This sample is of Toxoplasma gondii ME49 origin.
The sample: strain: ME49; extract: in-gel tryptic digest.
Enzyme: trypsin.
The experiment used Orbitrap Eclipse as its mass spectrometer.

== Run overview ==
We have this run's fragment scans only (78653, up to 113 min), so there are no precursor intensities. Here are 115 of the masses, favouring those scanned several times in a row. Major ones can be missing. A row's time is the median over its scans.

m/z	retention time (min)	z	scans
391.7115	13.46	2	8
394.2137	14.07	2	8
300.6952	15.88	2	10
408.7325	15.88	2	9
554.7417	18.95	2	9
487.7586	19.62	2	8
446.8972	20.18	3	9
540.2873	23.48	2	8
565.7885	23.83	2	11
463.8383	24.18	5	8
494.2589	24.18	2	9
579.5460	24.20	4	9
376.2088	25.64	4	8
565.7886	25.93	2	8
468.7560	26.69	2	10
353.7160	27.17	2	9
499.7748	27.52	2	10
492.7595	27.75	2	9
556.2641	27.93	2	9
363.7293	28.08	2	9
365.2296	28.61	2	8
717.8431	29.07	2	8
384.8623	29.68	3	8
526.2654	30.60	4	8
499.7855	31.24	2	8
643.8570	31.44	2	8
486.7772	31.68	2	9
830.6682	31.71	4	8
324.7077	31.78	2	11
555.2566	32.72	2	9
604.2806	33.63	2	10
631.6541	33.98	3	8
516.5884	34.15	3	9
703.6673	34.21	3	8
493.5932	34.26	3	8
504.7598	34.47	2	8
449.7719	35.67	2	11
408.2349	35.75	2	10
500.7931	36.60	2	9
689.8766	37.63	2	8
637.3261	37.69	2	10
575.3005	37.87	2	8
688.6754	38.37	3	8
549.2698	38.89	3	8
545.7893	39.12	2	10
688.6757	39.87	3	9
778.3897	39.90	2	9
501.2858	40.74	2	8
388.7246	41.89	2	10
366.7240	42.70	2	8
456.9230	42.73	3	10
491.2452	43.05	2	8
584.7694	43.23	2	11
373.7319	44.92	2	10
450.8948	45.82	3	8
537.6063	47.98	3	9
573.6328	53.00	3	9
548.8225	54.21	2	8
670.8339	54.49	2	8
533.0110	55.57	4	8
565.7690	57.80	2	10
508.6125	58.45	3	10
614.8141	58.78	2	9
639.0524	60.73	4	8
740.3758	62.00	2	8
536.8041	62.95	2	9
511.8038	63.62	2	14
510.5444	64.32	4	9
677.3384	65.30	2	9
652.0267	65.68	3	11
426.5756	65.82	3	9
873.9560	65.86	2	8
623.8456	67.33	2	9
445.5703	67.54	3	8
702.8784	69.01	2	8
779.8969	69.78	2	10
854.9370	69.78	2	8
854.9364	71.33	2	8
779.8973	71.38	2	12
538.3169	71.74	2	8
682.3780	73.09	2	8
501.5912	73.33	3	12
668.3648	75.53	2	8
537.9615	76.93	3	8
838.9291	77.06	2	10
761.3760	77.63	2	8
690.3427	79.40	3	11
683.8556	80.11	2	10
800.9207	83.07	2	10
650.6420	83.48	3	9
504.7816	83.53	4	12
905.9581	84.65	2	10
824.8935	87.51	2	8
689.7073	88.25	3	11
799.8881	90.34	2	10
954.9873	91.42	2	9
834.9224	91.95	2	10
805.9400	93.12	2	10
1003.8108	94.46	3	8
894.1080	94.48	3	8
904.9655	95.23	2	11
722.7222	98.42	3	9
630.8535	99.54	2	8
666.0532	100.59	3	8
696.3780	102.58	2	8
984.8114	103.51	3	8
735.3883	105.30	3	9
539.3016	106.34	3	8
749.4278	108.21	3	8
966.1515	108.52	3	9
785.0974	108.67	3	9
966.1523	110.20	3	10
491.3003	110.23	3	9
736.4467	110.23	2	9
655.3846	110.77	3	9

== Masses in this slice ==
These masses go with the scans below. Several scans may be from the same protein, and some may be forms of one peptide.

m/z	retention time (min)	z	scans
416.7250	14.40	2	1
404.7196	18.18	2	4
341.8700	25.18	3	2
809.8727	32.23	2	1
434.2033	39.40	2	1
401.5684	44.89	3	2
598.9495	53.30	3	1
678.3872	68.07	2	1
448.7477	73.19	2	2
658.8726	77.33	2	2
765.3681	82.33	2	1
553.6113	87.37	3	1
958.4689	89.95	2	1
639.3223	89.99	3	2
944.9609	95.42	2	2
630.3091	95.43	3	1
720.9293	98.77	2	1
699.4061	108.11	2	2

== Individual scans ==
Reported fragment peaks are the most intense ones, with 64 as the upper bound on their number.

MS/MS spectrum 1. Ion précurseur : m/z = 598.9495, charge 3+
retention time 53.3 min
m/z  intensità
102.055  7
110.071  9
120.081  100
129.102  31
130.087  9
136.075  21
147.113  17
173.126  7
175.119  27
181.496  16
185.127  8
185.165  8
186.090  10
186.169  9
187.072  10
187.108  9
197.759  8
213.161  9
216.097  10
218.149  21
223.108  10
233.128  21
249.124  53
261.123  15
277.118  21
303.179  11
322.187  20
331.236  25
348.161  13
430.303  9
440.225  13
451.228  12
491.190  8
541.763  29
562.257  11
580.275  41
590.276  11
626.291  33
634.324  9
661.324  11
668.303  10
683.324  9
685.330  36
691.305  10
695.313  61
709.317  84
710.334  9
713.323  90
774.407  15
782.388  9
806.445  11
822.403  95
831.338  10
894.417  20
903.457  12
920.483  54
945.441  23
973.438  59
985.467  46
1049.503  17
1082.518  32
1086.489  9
Assignment: RGPEEGSPYLEEEFR (confidence 99%)
From: SWI2/SNF2 ISWI-like SANT (SANT, S8GK42)
What each peak is: 102.055 E immonium; 120.081 F immonium; 136.075 Y immonium; 175.119 y1; 187.072 int(EG); 233.128 int(PY-CO); 261.123 int(PY); 322.187 y2; 348.161 b7-H2O²⁺; 440.225 b4; 451.228 y3; 541.763 y8²⁺; 562.257 y4-H2O; 580.275 y4; 626.291 b6; 685.330 a7; 691.305 y5-H2O; 695.313 b7-H2O; 709.317 y5; 713.323 b7; 822.403 y6; 945.441 a9; 973.438 b9; 985.467 y7; 1082.518 y8
Likely also present: FENNDFVIAK/2 at m/z 598.80, with 147.113 y1; 218.149 y2; 277.118 b2; 331.236 y3; 430.303 y4; 806.445 y7; 920.483 y8

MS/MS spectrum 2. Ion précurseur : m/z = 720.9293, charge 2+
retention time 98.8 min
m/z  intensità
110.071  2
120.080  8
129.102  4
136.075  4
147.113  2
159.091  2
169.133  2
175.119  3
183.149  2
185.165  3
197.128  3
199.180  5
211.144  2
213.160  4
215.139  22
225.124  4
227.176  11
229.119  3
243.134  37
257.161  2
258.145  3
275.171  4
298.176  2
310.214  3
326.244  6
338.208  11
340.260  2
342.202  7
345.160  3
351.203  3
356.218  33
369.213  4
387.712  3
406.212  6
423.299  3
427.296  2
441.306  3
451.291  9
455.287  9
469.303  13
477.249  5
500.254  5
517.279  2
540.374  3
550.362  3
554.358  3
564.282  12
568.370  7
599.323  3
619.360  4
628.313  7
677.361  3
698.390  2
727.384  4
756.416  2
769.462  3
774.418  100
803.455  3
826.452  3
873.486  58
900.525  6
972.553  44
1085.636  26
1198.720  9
Assignment: ELLLVVPLSAMQK (confidence 99%)
From: SWI2/SNF2 ISWI-like SANT (SANT, S8GK42)
What each peak is: 129.102 y1-H2O; 147.113 y1; 169.133 int(VP-CO); 183.149 int(PL-CO); 185.165 int(LV-CO); 197.128 int(VP); 199.180 int(LL-CO); 211.144 int(PL); 213.160 int(LV); 215.139 a2; 225.124 b2-H2O; 227.176 int(LL); 243.134 b2; 257.161 y2-H2O; 258.145 y2-NH3; 275.171 y2; 298.176 int(PLS); 310.214 int(VPL); 326.244 int(LLV); 338.208 b3-H2O; 340.260 int(LLL); 356.218 b3; 369.213 int(PLSA); 387.712 y7²⁺; 406.212 y3; 441.306 a4; 451.291 b4-H2O; 469.303 b4; 477.249 y4; 500.254 int(PLSAM); 540.374 a5; 550.362 b5-H2O; 564.282 y5; 568.370 b5; 628.313 int(PLSAMQ); 677.361 y6; 774.418 y7; 873.486 y8; 972.553 y9; 1085.636 y10; 1198.720 y11

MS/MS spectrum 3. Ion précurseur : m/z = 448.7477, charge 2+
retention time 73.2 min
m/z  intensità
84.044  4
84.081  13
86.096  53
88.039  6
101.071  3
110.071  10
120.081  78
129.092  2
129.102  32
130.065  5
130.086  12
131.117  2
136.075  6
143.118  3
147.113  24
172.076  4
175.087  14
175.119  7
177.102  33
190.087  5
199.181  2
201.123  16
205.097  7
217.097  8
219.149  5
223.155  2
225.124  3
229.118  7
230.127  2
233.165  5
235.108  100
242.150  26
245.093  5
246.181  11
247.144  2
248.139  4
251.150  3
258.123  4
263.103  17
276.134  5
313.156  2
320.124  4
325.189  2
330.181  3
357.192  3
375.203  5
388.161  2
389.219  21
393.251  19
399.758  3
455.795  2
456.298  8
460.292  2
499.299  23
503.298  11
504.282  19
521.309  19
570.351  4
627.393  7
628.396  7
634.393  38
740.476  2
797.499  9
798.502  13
Assignment: DFIQFVK (confidence 99%)
From: SWI2/SNF2 ISWI-like SANT (SANT, S8GK42)
What each peak is: 84.044 Q-NH3 immonium; 84.081 K-NH3 immonium; 86.096 L/I immonium; 88.039 a1; 101.071 Q immonium; 120.081 F immonium; 129.102 y1-H2O; 130.086 y1-NH3; 147.113 y1; 219.149 int(FV-CO); 235.108 a2; 242.150 int(IQ); 245.093 b2-H2O; 246.181 y2; 247.144 int(FV); 248.139 int(QF-CO); 263.103 b2; 276.134 int(QF); 375.203 int(QFV); 389.219 int(FIQ); 393.251 y3; 503.298 y4-H2O; 504.282 y4-NH3; 521.309 y4; 634.393 y5

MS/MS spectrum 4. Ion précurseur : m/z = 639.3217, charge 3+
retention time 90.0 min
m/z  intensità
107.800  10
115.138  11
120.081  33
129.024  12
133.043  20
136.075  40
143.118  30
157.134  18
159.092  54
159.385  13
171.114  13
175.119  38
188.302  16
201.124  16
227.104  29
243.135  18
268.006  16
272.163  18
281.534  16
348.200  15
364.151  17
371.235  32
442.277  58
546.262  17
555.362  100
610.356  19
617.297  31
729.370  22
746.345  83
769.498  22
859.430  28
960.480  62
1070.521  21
Assignment: EAWASLAVQTLEAQNER (confidence 90%)
From: SWI2/SNF2 ISWI-like SANT (SANT, S8GK42)
What each peak is: 159.092 W immonium; 175.119 y1; 272.163 int(ASL); 546.262 y4; 617.297 y5; 729.370 b7; 746.345 y6; 859.430 y7; 960.480 y8; 1070.521 y9-H2O

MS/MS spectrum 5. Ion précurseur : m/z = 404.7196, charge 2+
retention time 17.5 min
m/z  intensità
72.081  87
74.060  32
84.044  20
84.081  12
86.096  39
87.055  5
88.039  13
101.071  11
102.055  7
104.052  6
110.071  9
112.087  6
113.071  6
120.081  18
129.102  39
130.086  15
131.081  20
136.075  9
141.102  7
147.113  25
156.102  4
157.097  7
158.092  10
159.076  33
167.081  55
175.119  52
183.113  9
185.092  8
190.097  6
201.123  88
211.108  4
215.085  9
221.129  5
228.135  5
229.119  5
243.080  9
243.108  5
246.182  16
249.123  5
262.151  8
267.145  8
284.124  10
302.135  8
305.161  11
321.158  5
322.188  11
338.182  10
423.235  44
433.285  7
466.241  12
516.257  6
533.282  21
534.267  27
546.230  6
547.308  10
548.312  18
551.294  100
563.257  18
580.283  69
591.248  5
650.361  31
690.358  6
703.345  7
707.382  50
Assignment: SAVNVYR (confidence 90%)
From: SWI2/SNF2 ISWI-like SANT (SANT, S8GK42)
What each peak is: 72.081 V immonium; 87.055 N immonium; 112.087 R-NH3 immonium; 131.081 a2; 136.075 Y immonium; 158.092 y1-NH3; 159.076 b2; 175.119 y1; 321.158 y2-NH3; 338.182 y2; 533.282 y4-H2O; 534.267 y4-NH3; 551.294 y4; 650.361 y5

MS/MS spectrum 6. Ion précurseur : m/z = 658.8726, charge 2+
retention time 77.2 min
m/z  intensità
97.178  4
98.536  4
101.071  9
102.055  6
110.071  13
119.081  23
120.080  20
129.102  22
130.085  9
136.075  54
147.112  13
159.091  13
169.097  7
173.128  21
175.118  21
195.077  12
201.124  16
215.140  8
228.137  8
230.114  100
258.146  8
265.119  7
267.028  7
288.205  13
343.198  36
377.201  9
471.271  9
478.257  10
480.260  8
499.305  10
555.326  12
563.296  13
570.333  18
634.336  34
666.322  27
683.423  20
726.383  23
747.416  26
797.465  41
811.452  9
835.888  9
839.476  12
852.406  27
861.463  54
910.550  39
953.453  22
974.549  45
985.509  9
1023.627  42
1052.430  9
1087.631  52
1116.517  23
Assignment: TQLLNLAM(ox)QLR (confidence 99%)
From: SWI2/SNF2 ISWI-like SANT (SANT, S8GK42)
What each peak is: 101.071 Q immonium; 175.118 y1; 230.114 b2; 288.205 y2; 343.198 b3; 563.296 y4; 570.333 b5; 634.336 y5; 683.423 y6-CH4SO; 747.416 y6; 797.465 y7-CH4SO; 861.463 y7; 910.550 y8-CH4SO; 974.549 y8; 1023.627 y9-CH4SO; 1087.631 y9
Likely also present: SLYTWGESFAR/2 at m/z 658.82, with 201.124 b2; 480.260 y4; 666.322 y6; 852.406 y7; 953.453 y8; 1116.517 y9

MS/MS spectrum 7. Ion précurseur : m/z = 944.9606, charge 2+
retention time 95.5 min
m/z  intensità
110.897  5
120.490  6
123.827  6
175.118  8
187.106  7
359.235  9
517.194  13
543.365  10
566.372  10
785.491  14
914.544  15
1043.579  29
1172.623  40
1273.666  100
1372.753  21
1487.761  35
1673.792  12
Assignment: SGAGEDVTEEELEAILAR (confidence 99%)
From: SWI2/SNF2 ISWI-like SANT (SANT, S8GK42)
What each peak is: 175.118 y1; 359.235 y3; 517.194 b6; 543.365 y5; 785.491 y7; 914.544 y8; 1043.579 y9; 1172.623 y10; 1273.666 y11; 1372.753 y12; 1487.761 y13; 1673.792 y15

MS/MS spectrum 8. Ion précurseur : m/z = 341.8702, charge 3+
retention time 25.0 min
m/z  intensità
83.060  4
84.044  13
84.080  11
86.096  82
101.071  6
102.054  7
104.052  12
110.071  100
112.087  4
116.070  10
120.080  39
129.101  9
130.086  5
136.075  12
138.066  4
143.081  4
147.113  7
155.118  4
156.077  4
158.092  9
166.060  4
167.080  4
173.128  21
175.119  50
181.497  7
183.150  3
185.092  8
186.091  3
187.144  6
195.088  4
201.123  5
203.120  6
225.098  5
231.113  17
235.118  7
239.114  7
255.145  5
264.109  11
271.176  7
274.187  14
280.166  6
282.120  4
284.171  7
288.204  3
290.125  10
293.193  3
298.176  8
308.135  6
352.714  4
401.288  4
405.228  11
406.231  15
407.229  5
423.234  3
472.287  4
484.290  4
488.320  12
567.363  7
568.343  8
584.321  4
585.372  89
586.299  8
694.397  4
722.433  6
Assignment: LSTHPSILR (confidence 99%)
From: SWI2/SNF2 ISWI-like SANT (SANT, S8GK42)
What each peak is: 86.096 L/I immonium; 110.071 H immonium; 112.087 R-NH3 immonium; 158.092 y1-NH3; 167.080 int(PS-H2O); 173.128 a2; 175.119 y1; 185.092 int(PS); 201.123 b2; 235.118 int(HP); 239.114 int(TH); 271.176 y2-NH3; 280.166 int(PSI-H2O); 288.204 y2; 293.193 y5²⁺; 298.176 int(PSI); 352.714 y6-H2O²⁺; 401.288 y3; 488.320 y4; 567.363 y5-H2O; 568.343 y5-NH3; 585.372 y5; 722.433 y6

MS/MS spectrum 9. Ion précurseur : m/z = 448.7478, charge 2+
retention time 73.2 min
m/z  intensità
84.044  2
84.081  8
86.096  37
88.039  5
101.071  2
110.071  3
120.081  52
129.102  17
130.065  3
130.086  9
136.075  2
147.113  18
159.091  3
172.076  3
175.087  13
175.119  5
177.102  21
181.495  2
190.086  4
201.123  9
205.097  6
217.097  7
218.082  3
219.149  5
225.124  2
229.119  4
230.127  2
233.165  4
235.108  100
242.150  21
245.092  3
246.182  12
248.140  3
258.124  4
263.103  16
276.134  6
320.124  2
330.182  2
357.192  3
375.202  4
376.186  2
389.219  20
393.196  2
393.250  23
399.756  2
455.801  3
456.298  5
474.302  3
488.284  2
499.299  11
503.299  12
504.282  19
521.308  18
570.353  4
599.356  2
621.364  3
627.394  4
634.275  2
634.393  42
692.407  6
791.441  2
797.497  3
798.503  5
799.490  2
Same precursor as scan 3 and at about the same time. Shared peaks include that scan's b2, y1, y2, y3, y4 and y5.
Assignment: DFIQFVK (confidence 99%)
From: SWI2/SNF2 ISWI-like SANT (SANT, S8GK42)
What each peak is: 84.044 Q-NH3 immonium; 84.081 K-NH3 immonium; 86.096 L/I immonium; 88.039 a1; 101.071 Q immonium; 120.081 F immonium; 129.102 y1-H2O; 130.086 y1-NH3; 147.113 y1; 235.108 a2; 242.150 int(IQ); 245.092 b2-H2O; 246.182 y2; 248.140 int(QF-CO); 263.103 b2; 276.134 int(QF); 375.202 int(QFV); 376.186 b3; 389.219 int(FIQ); 393.250 y3; 488.284 int(IQFV); 503.299 y4-H2O; 504.282 y4-NH3; 521.308 y4; 634.393 y5

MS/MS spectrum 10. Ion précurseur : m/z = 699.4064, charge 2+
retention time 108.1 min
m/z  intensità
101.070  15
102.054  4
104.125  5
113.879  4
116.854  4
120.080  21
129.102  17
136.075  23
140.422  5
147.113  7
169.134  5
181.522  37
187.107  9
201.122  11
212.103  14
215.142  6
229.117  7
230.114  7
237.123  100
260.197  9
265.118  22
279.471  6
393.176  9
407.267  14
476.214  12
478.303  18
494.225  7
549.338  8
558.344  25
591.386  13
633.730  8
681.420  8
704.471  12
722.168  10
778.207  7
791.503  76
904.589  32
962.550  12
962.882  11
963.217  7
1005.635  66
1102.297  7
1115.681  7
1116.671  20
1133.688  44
Assignment: TYQTISLLAFLK (confidence 99%)
From: SWI2/SNF2 ISWI-like SANT (SANT, S8GK42)
What each peak is: 101.070 Q immonium; 120.080 F immonium; 129.102 y1-H2O; 136.075 Y immonium; 147.113 y1; 201.122 int(IS); 212.103 int(QT-H2O); 230.114 int(QT); 237.123 a2; 260.197 y2; 265.118 b2; 393.176 b3; 407.267 y3; 476.214 b4-H2O; 478.303 y4; 494.225 b4; 558.344 y10-H2O²⁺; 591.386 y5; 704.471 y6; 791.503 y7; 904.589 y8; 1005.635 y9; 1115.681 y10-H2O; 1116.671 y10-NH3; 1133.688 y10

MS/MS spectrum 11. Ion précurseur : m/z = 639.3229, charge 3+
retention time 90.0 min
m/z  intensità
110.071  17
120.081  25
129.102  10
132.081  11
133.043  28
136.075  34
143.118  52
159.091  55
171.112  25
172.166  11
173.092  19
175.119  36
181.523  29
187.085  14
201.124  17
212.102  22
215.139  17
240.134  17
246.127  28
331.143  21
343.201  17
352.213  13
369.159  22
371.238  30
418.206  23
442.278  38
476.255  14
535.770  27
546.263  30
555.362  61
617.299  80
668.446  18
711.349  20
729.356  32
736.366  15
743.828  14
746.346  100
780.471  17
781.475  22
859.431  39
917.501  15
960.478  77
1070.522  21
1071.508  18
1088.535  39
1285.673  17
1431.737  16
Same precursor as scan 4 and at about the same time. Recurring here: that scan's b7, y1, y4, y5, y6, y7 and y8.
Assignment: EAWASLAVQTLEAQNER (confidence 99%)
From: SWI2/SNF2 ISWI-like SANT (SANT, S8GK42)
What each peak is: 143.118 int(AV-CO); 159.091 W immonium; 171.112 int(AV); 173.092 a2; 175.119 y1; 201.124 int(SL); 215.139 int(TL); 343.201 int(QTL); 369.159 b3-H2O; 418.206 y3; 535.770 y9-H2O²⁺; 546.263 y4; 617.299 y5; 711.349 b7-H2O; 729.356 b7; 746.346 y6; 859.431 y7; 960.478 y8; 1070.522 y9-H2O; 1071.508 y9-NH3; 1088.535 y9

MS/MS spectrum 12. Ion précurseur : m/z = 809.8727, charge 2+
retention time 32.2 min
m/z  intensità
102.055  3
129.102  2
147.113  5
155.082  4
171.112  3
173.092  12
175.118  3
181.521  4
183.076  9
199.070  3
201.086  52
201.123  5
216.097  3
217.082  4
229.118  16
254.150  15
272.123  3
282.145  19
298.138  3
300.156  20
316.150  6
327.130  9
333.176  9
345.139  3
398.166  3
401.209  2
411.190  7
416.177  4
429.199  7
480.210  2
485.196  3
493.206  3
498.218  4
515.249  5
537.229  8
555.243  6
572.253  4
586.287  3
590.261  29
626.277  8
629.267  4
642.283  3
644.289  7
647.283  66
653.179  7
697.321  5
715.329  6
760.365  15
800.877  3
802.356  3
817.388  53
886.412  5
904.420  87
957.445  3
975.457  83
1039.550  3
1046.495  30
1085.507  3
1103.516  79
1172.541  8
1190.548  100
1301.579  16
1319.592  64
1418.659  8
Assignment: EAVESGAASGLGPC(cam)GEK (confidence 99%)
From: SWI2/SNF2 ISWI-like SANT (SANT, S8GK42)
What each peak is: 102.055 a1; 129.102 y1-H2O; 147.113 y1; 155.082 int(GP); 171.112 int(AV); 173.092 a2; 183.076 b2-H2O; 199.070 int(ES-H2O); 201.086 b2; 201.123 int(VE-CO); 216.097 int(SGA); 217.082 int(ES); 229.118 int(VE); 282.145 b3-H2O; 300.156 b3; 316.150 y3-NH3; 333.176 y3; 345.139 int(ESGA); 411.190 b4-H2O; 429.199 b4; 493.206 y4; 498.218 b5-H2O; 555.243 b6-H2O; 572.253 y5-H2O; 590.261 y5; 626.277 b7-H2O; 629.267 y6-H2O; 644.289 b7; 647.283 y6; 697.321 b8-H2O; 715.329 b8; 760.365 y7; 802.356 b9; 817.388 y8; 886.412 y9-H2O; 904.420 y9; 957.445 y10-H2O; 975.457 y10; 1046.495 y11; 1085.507 y12-H2O; 1103.516 y12; 1172.541 y13-H2O; 1190.548 y13; 1301.579 y14-H2O; 1319.592 y14; 1418.659 y15

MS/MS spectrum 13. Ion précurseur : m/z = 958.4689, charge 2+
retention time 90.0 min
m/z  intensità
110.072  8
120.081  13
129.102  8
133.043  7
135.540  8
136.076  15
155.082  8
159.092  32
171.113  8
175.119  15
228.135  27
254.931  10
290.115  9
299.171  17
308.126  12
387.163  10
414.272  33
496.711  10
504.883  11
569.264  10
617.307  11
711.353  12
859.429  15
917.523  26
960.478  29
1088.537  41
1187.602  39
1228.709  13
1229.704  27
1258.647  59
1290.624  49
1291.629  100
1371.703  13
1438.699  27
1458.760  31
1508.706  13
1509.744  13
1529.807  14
Same neutral mass as scan 4, in a different charge state and at about the same time. Shared peaks include scan 4's y1, y5, y7 and y8.
Assignment: EAWASLAVQTLEAQNER (confidence 90%)
From: SWI2/SNF2 ISWI-like SANT (SANT, S8GK42)
What each peak is: 159.092 W immonium; 175.119 y1; 299.171 int(AVQ); 387.163 b3; 617.307 y5; 711.353 b7-H2O; 859.429 y7; 960.478 y8; 1088.537 y9; 1187.602 y10; 1258.647 y11; 1458.760 y13; 1529.807 y14

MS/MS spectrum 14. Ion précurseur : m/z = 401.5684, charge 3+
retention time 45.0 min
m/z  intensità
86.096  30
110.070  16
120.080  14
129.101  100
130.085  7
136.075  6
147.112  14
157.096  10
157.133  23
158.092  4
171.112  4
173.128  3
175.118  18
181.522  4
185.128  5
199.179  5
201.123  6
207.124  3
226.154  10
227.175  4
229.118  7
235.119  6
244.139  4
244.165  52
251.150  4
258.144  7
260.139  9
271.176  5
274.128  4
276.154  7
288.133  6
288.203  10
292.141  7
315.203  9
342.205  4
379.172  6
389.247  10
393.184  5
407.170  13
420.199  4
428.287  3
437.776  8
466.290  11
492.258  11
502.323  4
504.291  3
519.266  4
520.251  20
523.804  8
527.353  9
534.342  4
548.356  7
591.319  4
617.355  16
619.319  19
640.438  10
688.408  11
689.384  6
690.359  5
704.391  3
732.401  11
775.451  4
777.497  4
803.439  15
Assignment: GVDGPHLVLAPK (confidence 99%)
From: SWI2/SNF2 ISWI-like SANT (SANT, S8GK42)
What each peak is: 86.096 L/I immonium; 110.070 H immonium; 129.101 a2; 130.085 y1-NH3; 147.112 y1; 157.096 b2; 157.133 int(LA-CO); 185.128 int(LA); 207.124 int(PH-CO); 226.154 y2-H2O; 235.119 int(PH); 244.165 y2; 251.150 int(HL); 292.141 int(GPH); 315.203 y3; 389.247 y7²⁺; 428.287 y4; 437.776 y8²⁺; 466.290 y9²⁺; 523.804 y10²⁺; 527.353 y5; 640.438 y6; 777.497 y7

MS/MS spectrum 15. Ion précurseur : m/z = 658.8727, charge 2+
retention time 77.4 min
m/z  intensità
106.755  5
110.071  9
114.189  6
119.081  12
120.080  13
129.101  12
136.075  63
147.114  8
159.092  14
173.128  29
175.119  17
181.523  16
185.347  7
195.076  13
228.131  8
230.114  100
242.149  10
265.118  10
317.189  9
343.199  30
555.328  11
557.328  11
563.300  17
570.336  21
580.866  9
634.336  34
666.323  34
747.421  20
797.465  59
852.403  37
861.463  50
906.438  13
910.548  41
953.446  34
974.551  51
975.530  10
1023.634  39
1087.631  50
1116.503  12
Same precursor as scan 6 and at about the same time. The peaks in common include that scan's b3, y1, y4, y5, y6, y7, y8 and y9.
Assignment: TQLLNLAM(ox)QLR (confidence 99%)
From: SWI2/SNF2 ISWI-like SANT (SANT, S8GK42)
What each peak is: 175.119 y1; 230.114 b2; 242.149 int(QL); 343.199 b3; 563.300 y4; 570.336 y5-CH4SO; 634.336 y5; 747.421 y6; 797.465 y7-CH4SO; 861.463 y7; 910.548 y8-CH4SO; 974.551 y8; 1023.634 y9-CH4SO; 1087.631 y9

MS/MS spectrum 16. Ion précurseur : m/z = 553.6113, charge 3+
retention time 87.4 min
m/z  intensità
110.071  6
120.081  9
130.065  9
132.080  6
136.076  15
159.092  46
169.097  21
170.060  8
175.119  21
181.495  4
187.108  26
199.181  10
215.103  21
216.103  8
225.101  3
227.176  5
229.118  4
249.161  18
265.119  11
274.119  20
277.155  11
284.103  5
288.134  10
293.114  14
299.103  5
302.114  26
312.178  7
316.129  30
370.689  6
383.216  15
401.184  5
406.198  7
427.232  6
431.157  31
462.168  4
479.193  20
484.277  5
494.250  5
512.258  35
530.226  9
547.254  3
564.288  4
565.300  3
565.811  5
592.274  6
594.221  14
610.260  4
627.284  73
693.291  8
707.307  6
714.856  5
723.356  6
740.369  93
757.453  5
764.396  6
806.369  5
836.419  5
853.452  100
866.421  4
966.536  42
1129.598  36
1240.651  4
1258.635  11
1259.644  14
Assignment: VDWEYIIIDEAHR (confidence 99%)
From: SWI2/SNF2 ISWI-like SANT (SANT, S8GK42)
What each peak is: 110.071 H immonium; 136.076 Y immonium; 159.092 W immonium; 175.119 y1; 187.108 a2; 199.181 int(II-CO); 215.103 b2; 227.176 int(II); 229.118 int(ID); 249.161 int(YI-CO); 265.119 int(EY-CO); 274.119 int(DW-CO); 277.155 int(YI); 288.134 int(WE-CO); 293.114 int(EY); 302.114 int(DW); 312.178 y2; 316.129 int(WE); 370.689 y6²⁺; 383.216 y3; 401.184 b3; 406.198 int(EYI); 427.232 y7²⁺; 431.157 int(DWE); 479.193 int(WEY); 494.250 y4-H2O; 512.258 y4; 530.226 b4; 565.300 y9²⁺; 592.274 int(WEYI); 594.221 int(DWEY); 610.260 y5-NH3; 627.284 y5; 693.291 b5; 740.369 y6; 806.369 b6; 836.419 y7-NH3; 853.452 y7; 966.536 y8; 1129.598 y9; 1258.635 y10; 1259.644 y10 isotope

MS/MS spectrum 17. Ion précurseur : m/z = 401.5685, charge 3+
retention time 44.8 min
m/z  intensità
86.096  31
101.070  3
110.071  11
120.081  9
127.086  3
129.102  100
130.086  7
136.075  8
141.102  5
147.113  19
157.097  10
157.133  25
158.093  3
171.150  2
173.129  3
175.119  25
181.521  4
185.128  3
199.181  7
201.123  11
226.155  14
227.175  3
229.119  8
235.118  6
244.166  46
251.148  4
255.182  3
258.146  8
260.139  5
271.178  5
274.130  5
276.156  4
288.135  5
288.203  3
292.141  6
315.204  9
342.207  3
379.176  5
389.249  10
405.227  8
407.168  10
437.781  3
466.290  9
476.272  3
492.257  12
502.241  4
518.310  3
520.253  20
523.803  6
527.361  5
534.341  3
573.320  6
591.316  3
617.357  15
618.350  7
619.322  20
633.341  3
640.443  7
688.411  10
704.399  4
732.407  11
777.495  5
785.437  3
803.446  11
The same precursor as scan 14 and at about the same time. Shared peaks include that scan's y3, y5, y6, y7, y7²⁺, y8²⁺, y9²⁺ and y10²⁺.
Assignment: GVDGPHLVLAPK (confidence 99%)
From: SWI2/SNF2 ISWI-like SANT (SANT, S8GK42)
What each peak is: 86.096 L/I immonium; 110.071 H immonium; 129.102 a2; 130.086 y1-NH3; 147.113 y1; 157.097 b2; 157.133 int(LA-CO); 185.128 int(LA); 226.155 y2-H2O; 235.118 int(PH); 244.166 y2; 251.148 int(HL); 292.141 int(GPH); 315.204 y3; 389.249 y7²⁺; 405.227 int(GPHL); 407.168 int(DGPH); 437.781 y8²⁺; 466.290 y9²⁺; 523.803 y10²⁺; 527.361 y5; 640.443 y6; 777.495 y7

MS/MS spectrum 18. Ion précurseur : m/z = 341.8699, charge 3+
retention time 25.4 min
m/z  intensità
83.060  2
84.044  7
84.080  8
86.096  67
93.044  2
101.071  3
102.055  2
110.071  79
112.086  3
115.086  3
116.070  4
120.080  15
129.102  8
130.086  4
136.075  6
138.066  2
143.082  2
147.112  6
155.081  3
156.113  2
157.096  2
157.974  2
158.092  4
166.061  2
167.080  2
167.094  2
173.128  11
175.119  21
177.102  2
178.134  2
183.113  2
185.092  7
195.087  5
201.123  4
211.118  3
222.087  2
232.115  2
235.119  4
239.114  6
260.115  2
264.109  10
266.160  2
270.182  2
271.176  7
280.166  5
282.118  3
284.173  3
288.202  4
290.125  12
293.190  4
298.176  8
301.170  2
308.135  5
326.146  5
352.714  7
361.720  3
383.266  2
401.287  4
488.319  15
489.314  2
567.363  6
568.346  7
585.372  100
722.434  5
The same precursor as scan 8 and at about the same time. Recurring here: scan 8's b2, y1, y2, y3, y4, y5, y5²⁺ and y6.
Assignment: LSTHPSILR (confidence 99%)
From: SWI2/SNF2 ISWI-like SANT (SANT, S8GK42)
What each peak is: 86.096 L/I immonium; 110.071 H immonium; 112.086 R-NH3 immonium; 157.096 int(PS-CO); 158.092 y1-NH3; 167.080 int(PS-H2O); 173.128 a2; 175.119 y1; 183.113 b2-H2O; 185.092 int(PS); 201.123 b2; 211.118 int(TH-CO); 235.119 int(HP); 239.114 int(TH); 271.176 y2-NH3; 280.166 int(PSI-H2O); 288.202 y2; 293.190 y5²⁺; 298.176 int(PSI); 308.135 int(STH-H2O); 326.146 int(STH); 352.714 y6-H2O²⁺; 361.720 y6²⁺; 401.287 y3; 488.319 y4; 567.363 y5-H2O; 568.346 y5-NH3; 585.372 y5; 722.434 y6

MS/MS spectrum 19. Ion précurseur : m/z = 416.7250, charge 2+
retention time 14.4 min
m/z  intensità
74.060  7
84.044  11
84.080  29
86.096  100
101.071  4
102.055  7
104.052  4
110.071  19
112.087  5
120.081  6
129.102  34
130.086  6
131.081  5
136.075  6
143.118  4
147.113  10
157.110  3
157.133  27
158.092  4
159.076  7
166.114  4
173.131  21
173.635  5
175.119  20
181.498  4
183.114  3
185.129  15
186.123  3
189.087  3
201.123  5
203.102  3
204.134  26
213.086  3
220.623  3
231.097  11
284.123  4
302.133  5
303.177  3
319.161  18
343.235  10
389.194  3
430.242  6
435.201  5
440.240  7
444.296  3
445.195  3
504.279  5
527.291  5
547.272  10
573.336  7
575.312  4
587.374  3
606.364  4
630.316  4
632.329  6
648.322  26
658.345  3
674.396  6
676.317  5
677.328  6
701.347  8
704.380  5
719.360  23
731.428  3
Assignment: IATEVDGK (confidence 99%)
From: SWI2/SNF2 ISWI-like SANT (SANT, S8GK42)
What each peak is: 74.060 T immonium; 84.044 E-H2O immonium; 84.080 K-NH3 immonium; 86.096 L/I immonium; 102.055 E immonium; 129.102 y1-H2O; 130.086 y1-NH3; 147.113 y1; 157.133 a2; 185.129 b2; 186.123 y2-H2O; 203.102 int(TE-CO); 204.134 y2; 213.086 int(TE-H2O); 231.097 int(TE); 302.133 y3-NH3; 319.161 y3; 445.195 int(TEVD); 547.272 y5; 648.322 y6; 701.347 y7-H2O; 719.360 y7

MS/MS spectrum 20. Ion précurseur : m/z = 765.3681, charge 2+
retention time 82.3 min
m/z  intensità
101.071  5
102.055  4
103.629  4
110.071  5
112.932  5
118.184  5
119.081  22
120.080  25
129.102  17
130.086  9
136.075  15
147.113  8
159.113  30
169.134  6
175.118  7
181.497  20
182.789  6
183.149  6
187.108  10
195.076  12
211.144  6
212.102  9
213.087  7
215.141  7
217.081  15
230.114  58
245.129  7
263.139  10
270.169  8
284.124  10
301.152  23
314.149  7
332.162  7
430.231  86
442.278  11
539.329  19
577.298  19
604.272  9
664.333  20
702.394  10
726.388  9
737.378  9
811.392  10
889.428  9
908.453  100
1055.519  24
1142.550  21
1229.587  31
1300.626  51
Assignment: TQASSFPFSFPGEK (confidence 99%)
From: SWI2/SNF2 ISWI-like SANT (SANT, S8GK42)
What each peak is: 101.071 Q immonium; 102.055 E immonium; 120.080 F immonium; 129.102 y1-H2O; 130.086 y1-NH3; 147.113 y1; 212.102 b2-H2O; 213.087 b2-NH3; 230.114 b2; 245.129 int(FP); 284.124 b3-NH3; 301.152 b3; 314.149 int(SFP-H2O); 332.162 int(SFP); 430.231 y4; 577.298 y5; 604.272 b6-H2O; 664.333 y6; 811.392 y7; 908.453 y8; 1055.519 y9; 1142.550 y10; 1229.587 y11; 1300.626 y12

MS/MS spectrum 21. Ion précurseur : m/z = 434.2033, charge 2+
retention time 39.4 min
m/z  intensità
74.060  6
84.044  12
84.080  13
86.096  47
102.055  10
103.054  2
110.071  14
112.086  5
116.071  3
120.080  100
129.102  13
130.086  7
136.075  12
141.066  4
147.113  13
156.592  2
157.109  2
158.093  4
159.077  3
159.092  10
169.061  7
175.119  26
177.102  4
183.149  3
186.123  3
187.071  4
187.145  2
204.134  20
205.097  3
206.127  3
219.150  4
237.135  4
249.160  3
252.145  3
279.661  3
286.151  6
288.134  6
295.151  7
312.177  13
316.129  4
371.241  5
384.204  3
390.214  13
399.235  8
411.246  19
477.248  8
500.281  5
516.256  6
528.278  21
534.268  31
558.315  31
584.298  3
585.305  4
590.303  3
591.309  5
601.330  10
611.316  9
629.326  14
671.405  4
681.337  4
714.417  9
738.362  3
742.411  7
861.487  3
Assignment: EGFGSWGK (confidence 99%)
From: SWI2/SNF2 ISWI-like SANT (SANT, S8GK42)
What each peak is: 84.044 E-H2O immonium; 84.080 K-NH3 immonium; 102.055 a1; 120.080 F immonium; 129.102 y1-H2O; 130.086 y1-NH3; 147.113 y1; 159.077 a2; 159.092 W immonium; 169.061 b2-H2O; 186.123 y2-H2O; 187.071 b2; 204.134 y2; 316.129 b3-H2O; 390.214 y3; 477.248 y4; 516.256 y5-H2O; 534.268 y5; 681.337 y6; 738.362 y7
Likely also present: RELETLFVHR/3 at m/z 433.91, with 175.119 y1; 286.151 b2; 312.177 y2; 399.235 b3; 411.246 y3; 528.278 b4; 558.315 y4; 629.326 b5; 742.411 b6

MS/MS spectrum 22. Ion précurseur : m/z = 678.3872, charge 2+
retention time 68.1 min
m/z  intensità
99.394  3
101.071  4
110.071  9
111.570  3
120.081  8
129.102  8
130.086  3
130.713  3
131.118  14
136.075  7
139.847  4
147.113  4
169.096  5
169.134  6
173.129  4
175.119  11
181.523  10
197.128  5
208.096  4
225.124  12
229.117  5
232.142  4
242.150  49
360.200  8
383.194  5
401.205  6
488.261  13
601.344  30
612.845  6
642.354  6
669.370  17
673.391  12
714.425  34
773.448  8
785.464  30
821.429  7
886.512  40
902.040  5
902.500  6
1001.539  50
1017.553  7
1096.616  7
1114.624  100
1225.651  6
Assignment: LQLDTAIIQQGR (confidence 99%)
From: SWI2/SNF2 ISWI-like SANT (SANT, S8GK42)
What each peak is: 101.071 Q immonium; 175.119 y1; 225.124 b2-NH3; 229.117 int(LD); 232.142 y2; 242.150 b2; 360.200 y3; 401.205 int(LDTA); 488.261 y4; 601.344 y5; 612.845 y11-H2O²⁺; 642.354 b6; 714.425 y6; 785.464 y7; 886.512 y8; 1001.539 y9; 1096.616 y10-H2O; 1114.624 y10; 1225.651 y11-NH3

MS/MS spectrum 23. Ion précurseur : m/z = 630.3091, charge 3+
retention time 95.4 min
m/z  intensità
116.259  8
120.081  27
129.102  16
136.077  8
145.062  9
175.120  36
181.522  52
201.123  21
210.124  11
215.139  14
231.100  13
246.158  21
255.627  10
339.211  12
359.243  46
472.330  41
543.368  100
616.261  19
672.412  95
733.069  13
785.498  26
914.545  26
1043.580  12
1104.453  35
Same neutral mass as scan 7, at another charge and at about the same time. The peaks in common include that scan's y1, y3, y5, y7, y8 and y9.
Assignment: SGAGEDVTEEELEAILAR (confidence 99%)
From: SWI2/SNF2 ISWI-like SANT (SANT, S8GK42)
What each peak is: 145.062 b2; 175.120 y1; 201.123 int(VT); 231.100 int(TE); 246.158 y2; 359.243 y3; 472.330 y4; 543.368 y5; 616.261 b7; 672.412 y6; 785.498 y7; 914.545 y8; 1043.580 y9; 1104.453 b11

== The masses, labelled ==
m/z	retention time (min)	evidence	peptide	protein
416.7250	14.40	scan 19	IATEVDGK	SANT
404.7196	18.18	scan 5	SAVNVYR	SANT
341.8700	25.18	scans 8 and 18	LSTHPSILR	SANT
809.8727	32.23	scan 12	EAVESGAASGLGPC(cam)GEK	SANT
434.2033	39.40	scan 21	EGFGSWGK	SANT
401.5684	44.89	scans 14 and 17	GVDGPHLVLAPK	SANT
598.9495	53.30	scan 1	RGPEEGSPYLEEEFR	SANT
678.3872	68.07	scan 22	LQLDTAIIQQGR	SANT
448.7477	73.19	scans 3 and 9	DFIQFVK	SANT
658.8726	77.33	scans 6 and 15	TQLLNLAM(ox)QLR	SANT
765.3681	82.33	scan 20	TQASSFPFSFPGEK	SANT
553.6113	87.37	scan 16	VDWEYIIIDEAHR	SANT
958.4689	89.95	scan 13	EAWASLAVQTLEAQNER	SANT
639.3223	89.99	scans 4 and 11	EAWASLAVQTLEAQNER	SANT
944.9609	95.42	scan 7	SGAGEDVTEEELEAILAR	SANT
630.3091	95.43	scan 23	SGAGEDVTEEELEAILAR	SANT
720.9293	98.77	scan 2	ELLLVVPLSAMQK	SANT
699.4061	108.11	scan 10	TYQTISLLAFLK	SANT

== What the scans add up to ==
- Scans 1, 2, 3, 4, 5, 6, 7, 8, 9, 10, 11, 12, 13, 14, 15, 16, 17, 18, 19, 20, 21, 22 and 23: 16 peptides of SWI2/SNF2 ISWI-like SANT (SANT, S8GK42). These scans cover residues 167-183, 224-238, 246-254, 289-300, 304-315, 355-368, 440-452, 562-574, 597-607, 753-759, 778-789, 819-836, 887-903, 985-992, 994-1000 and 1013-1020 of its 1249 residues.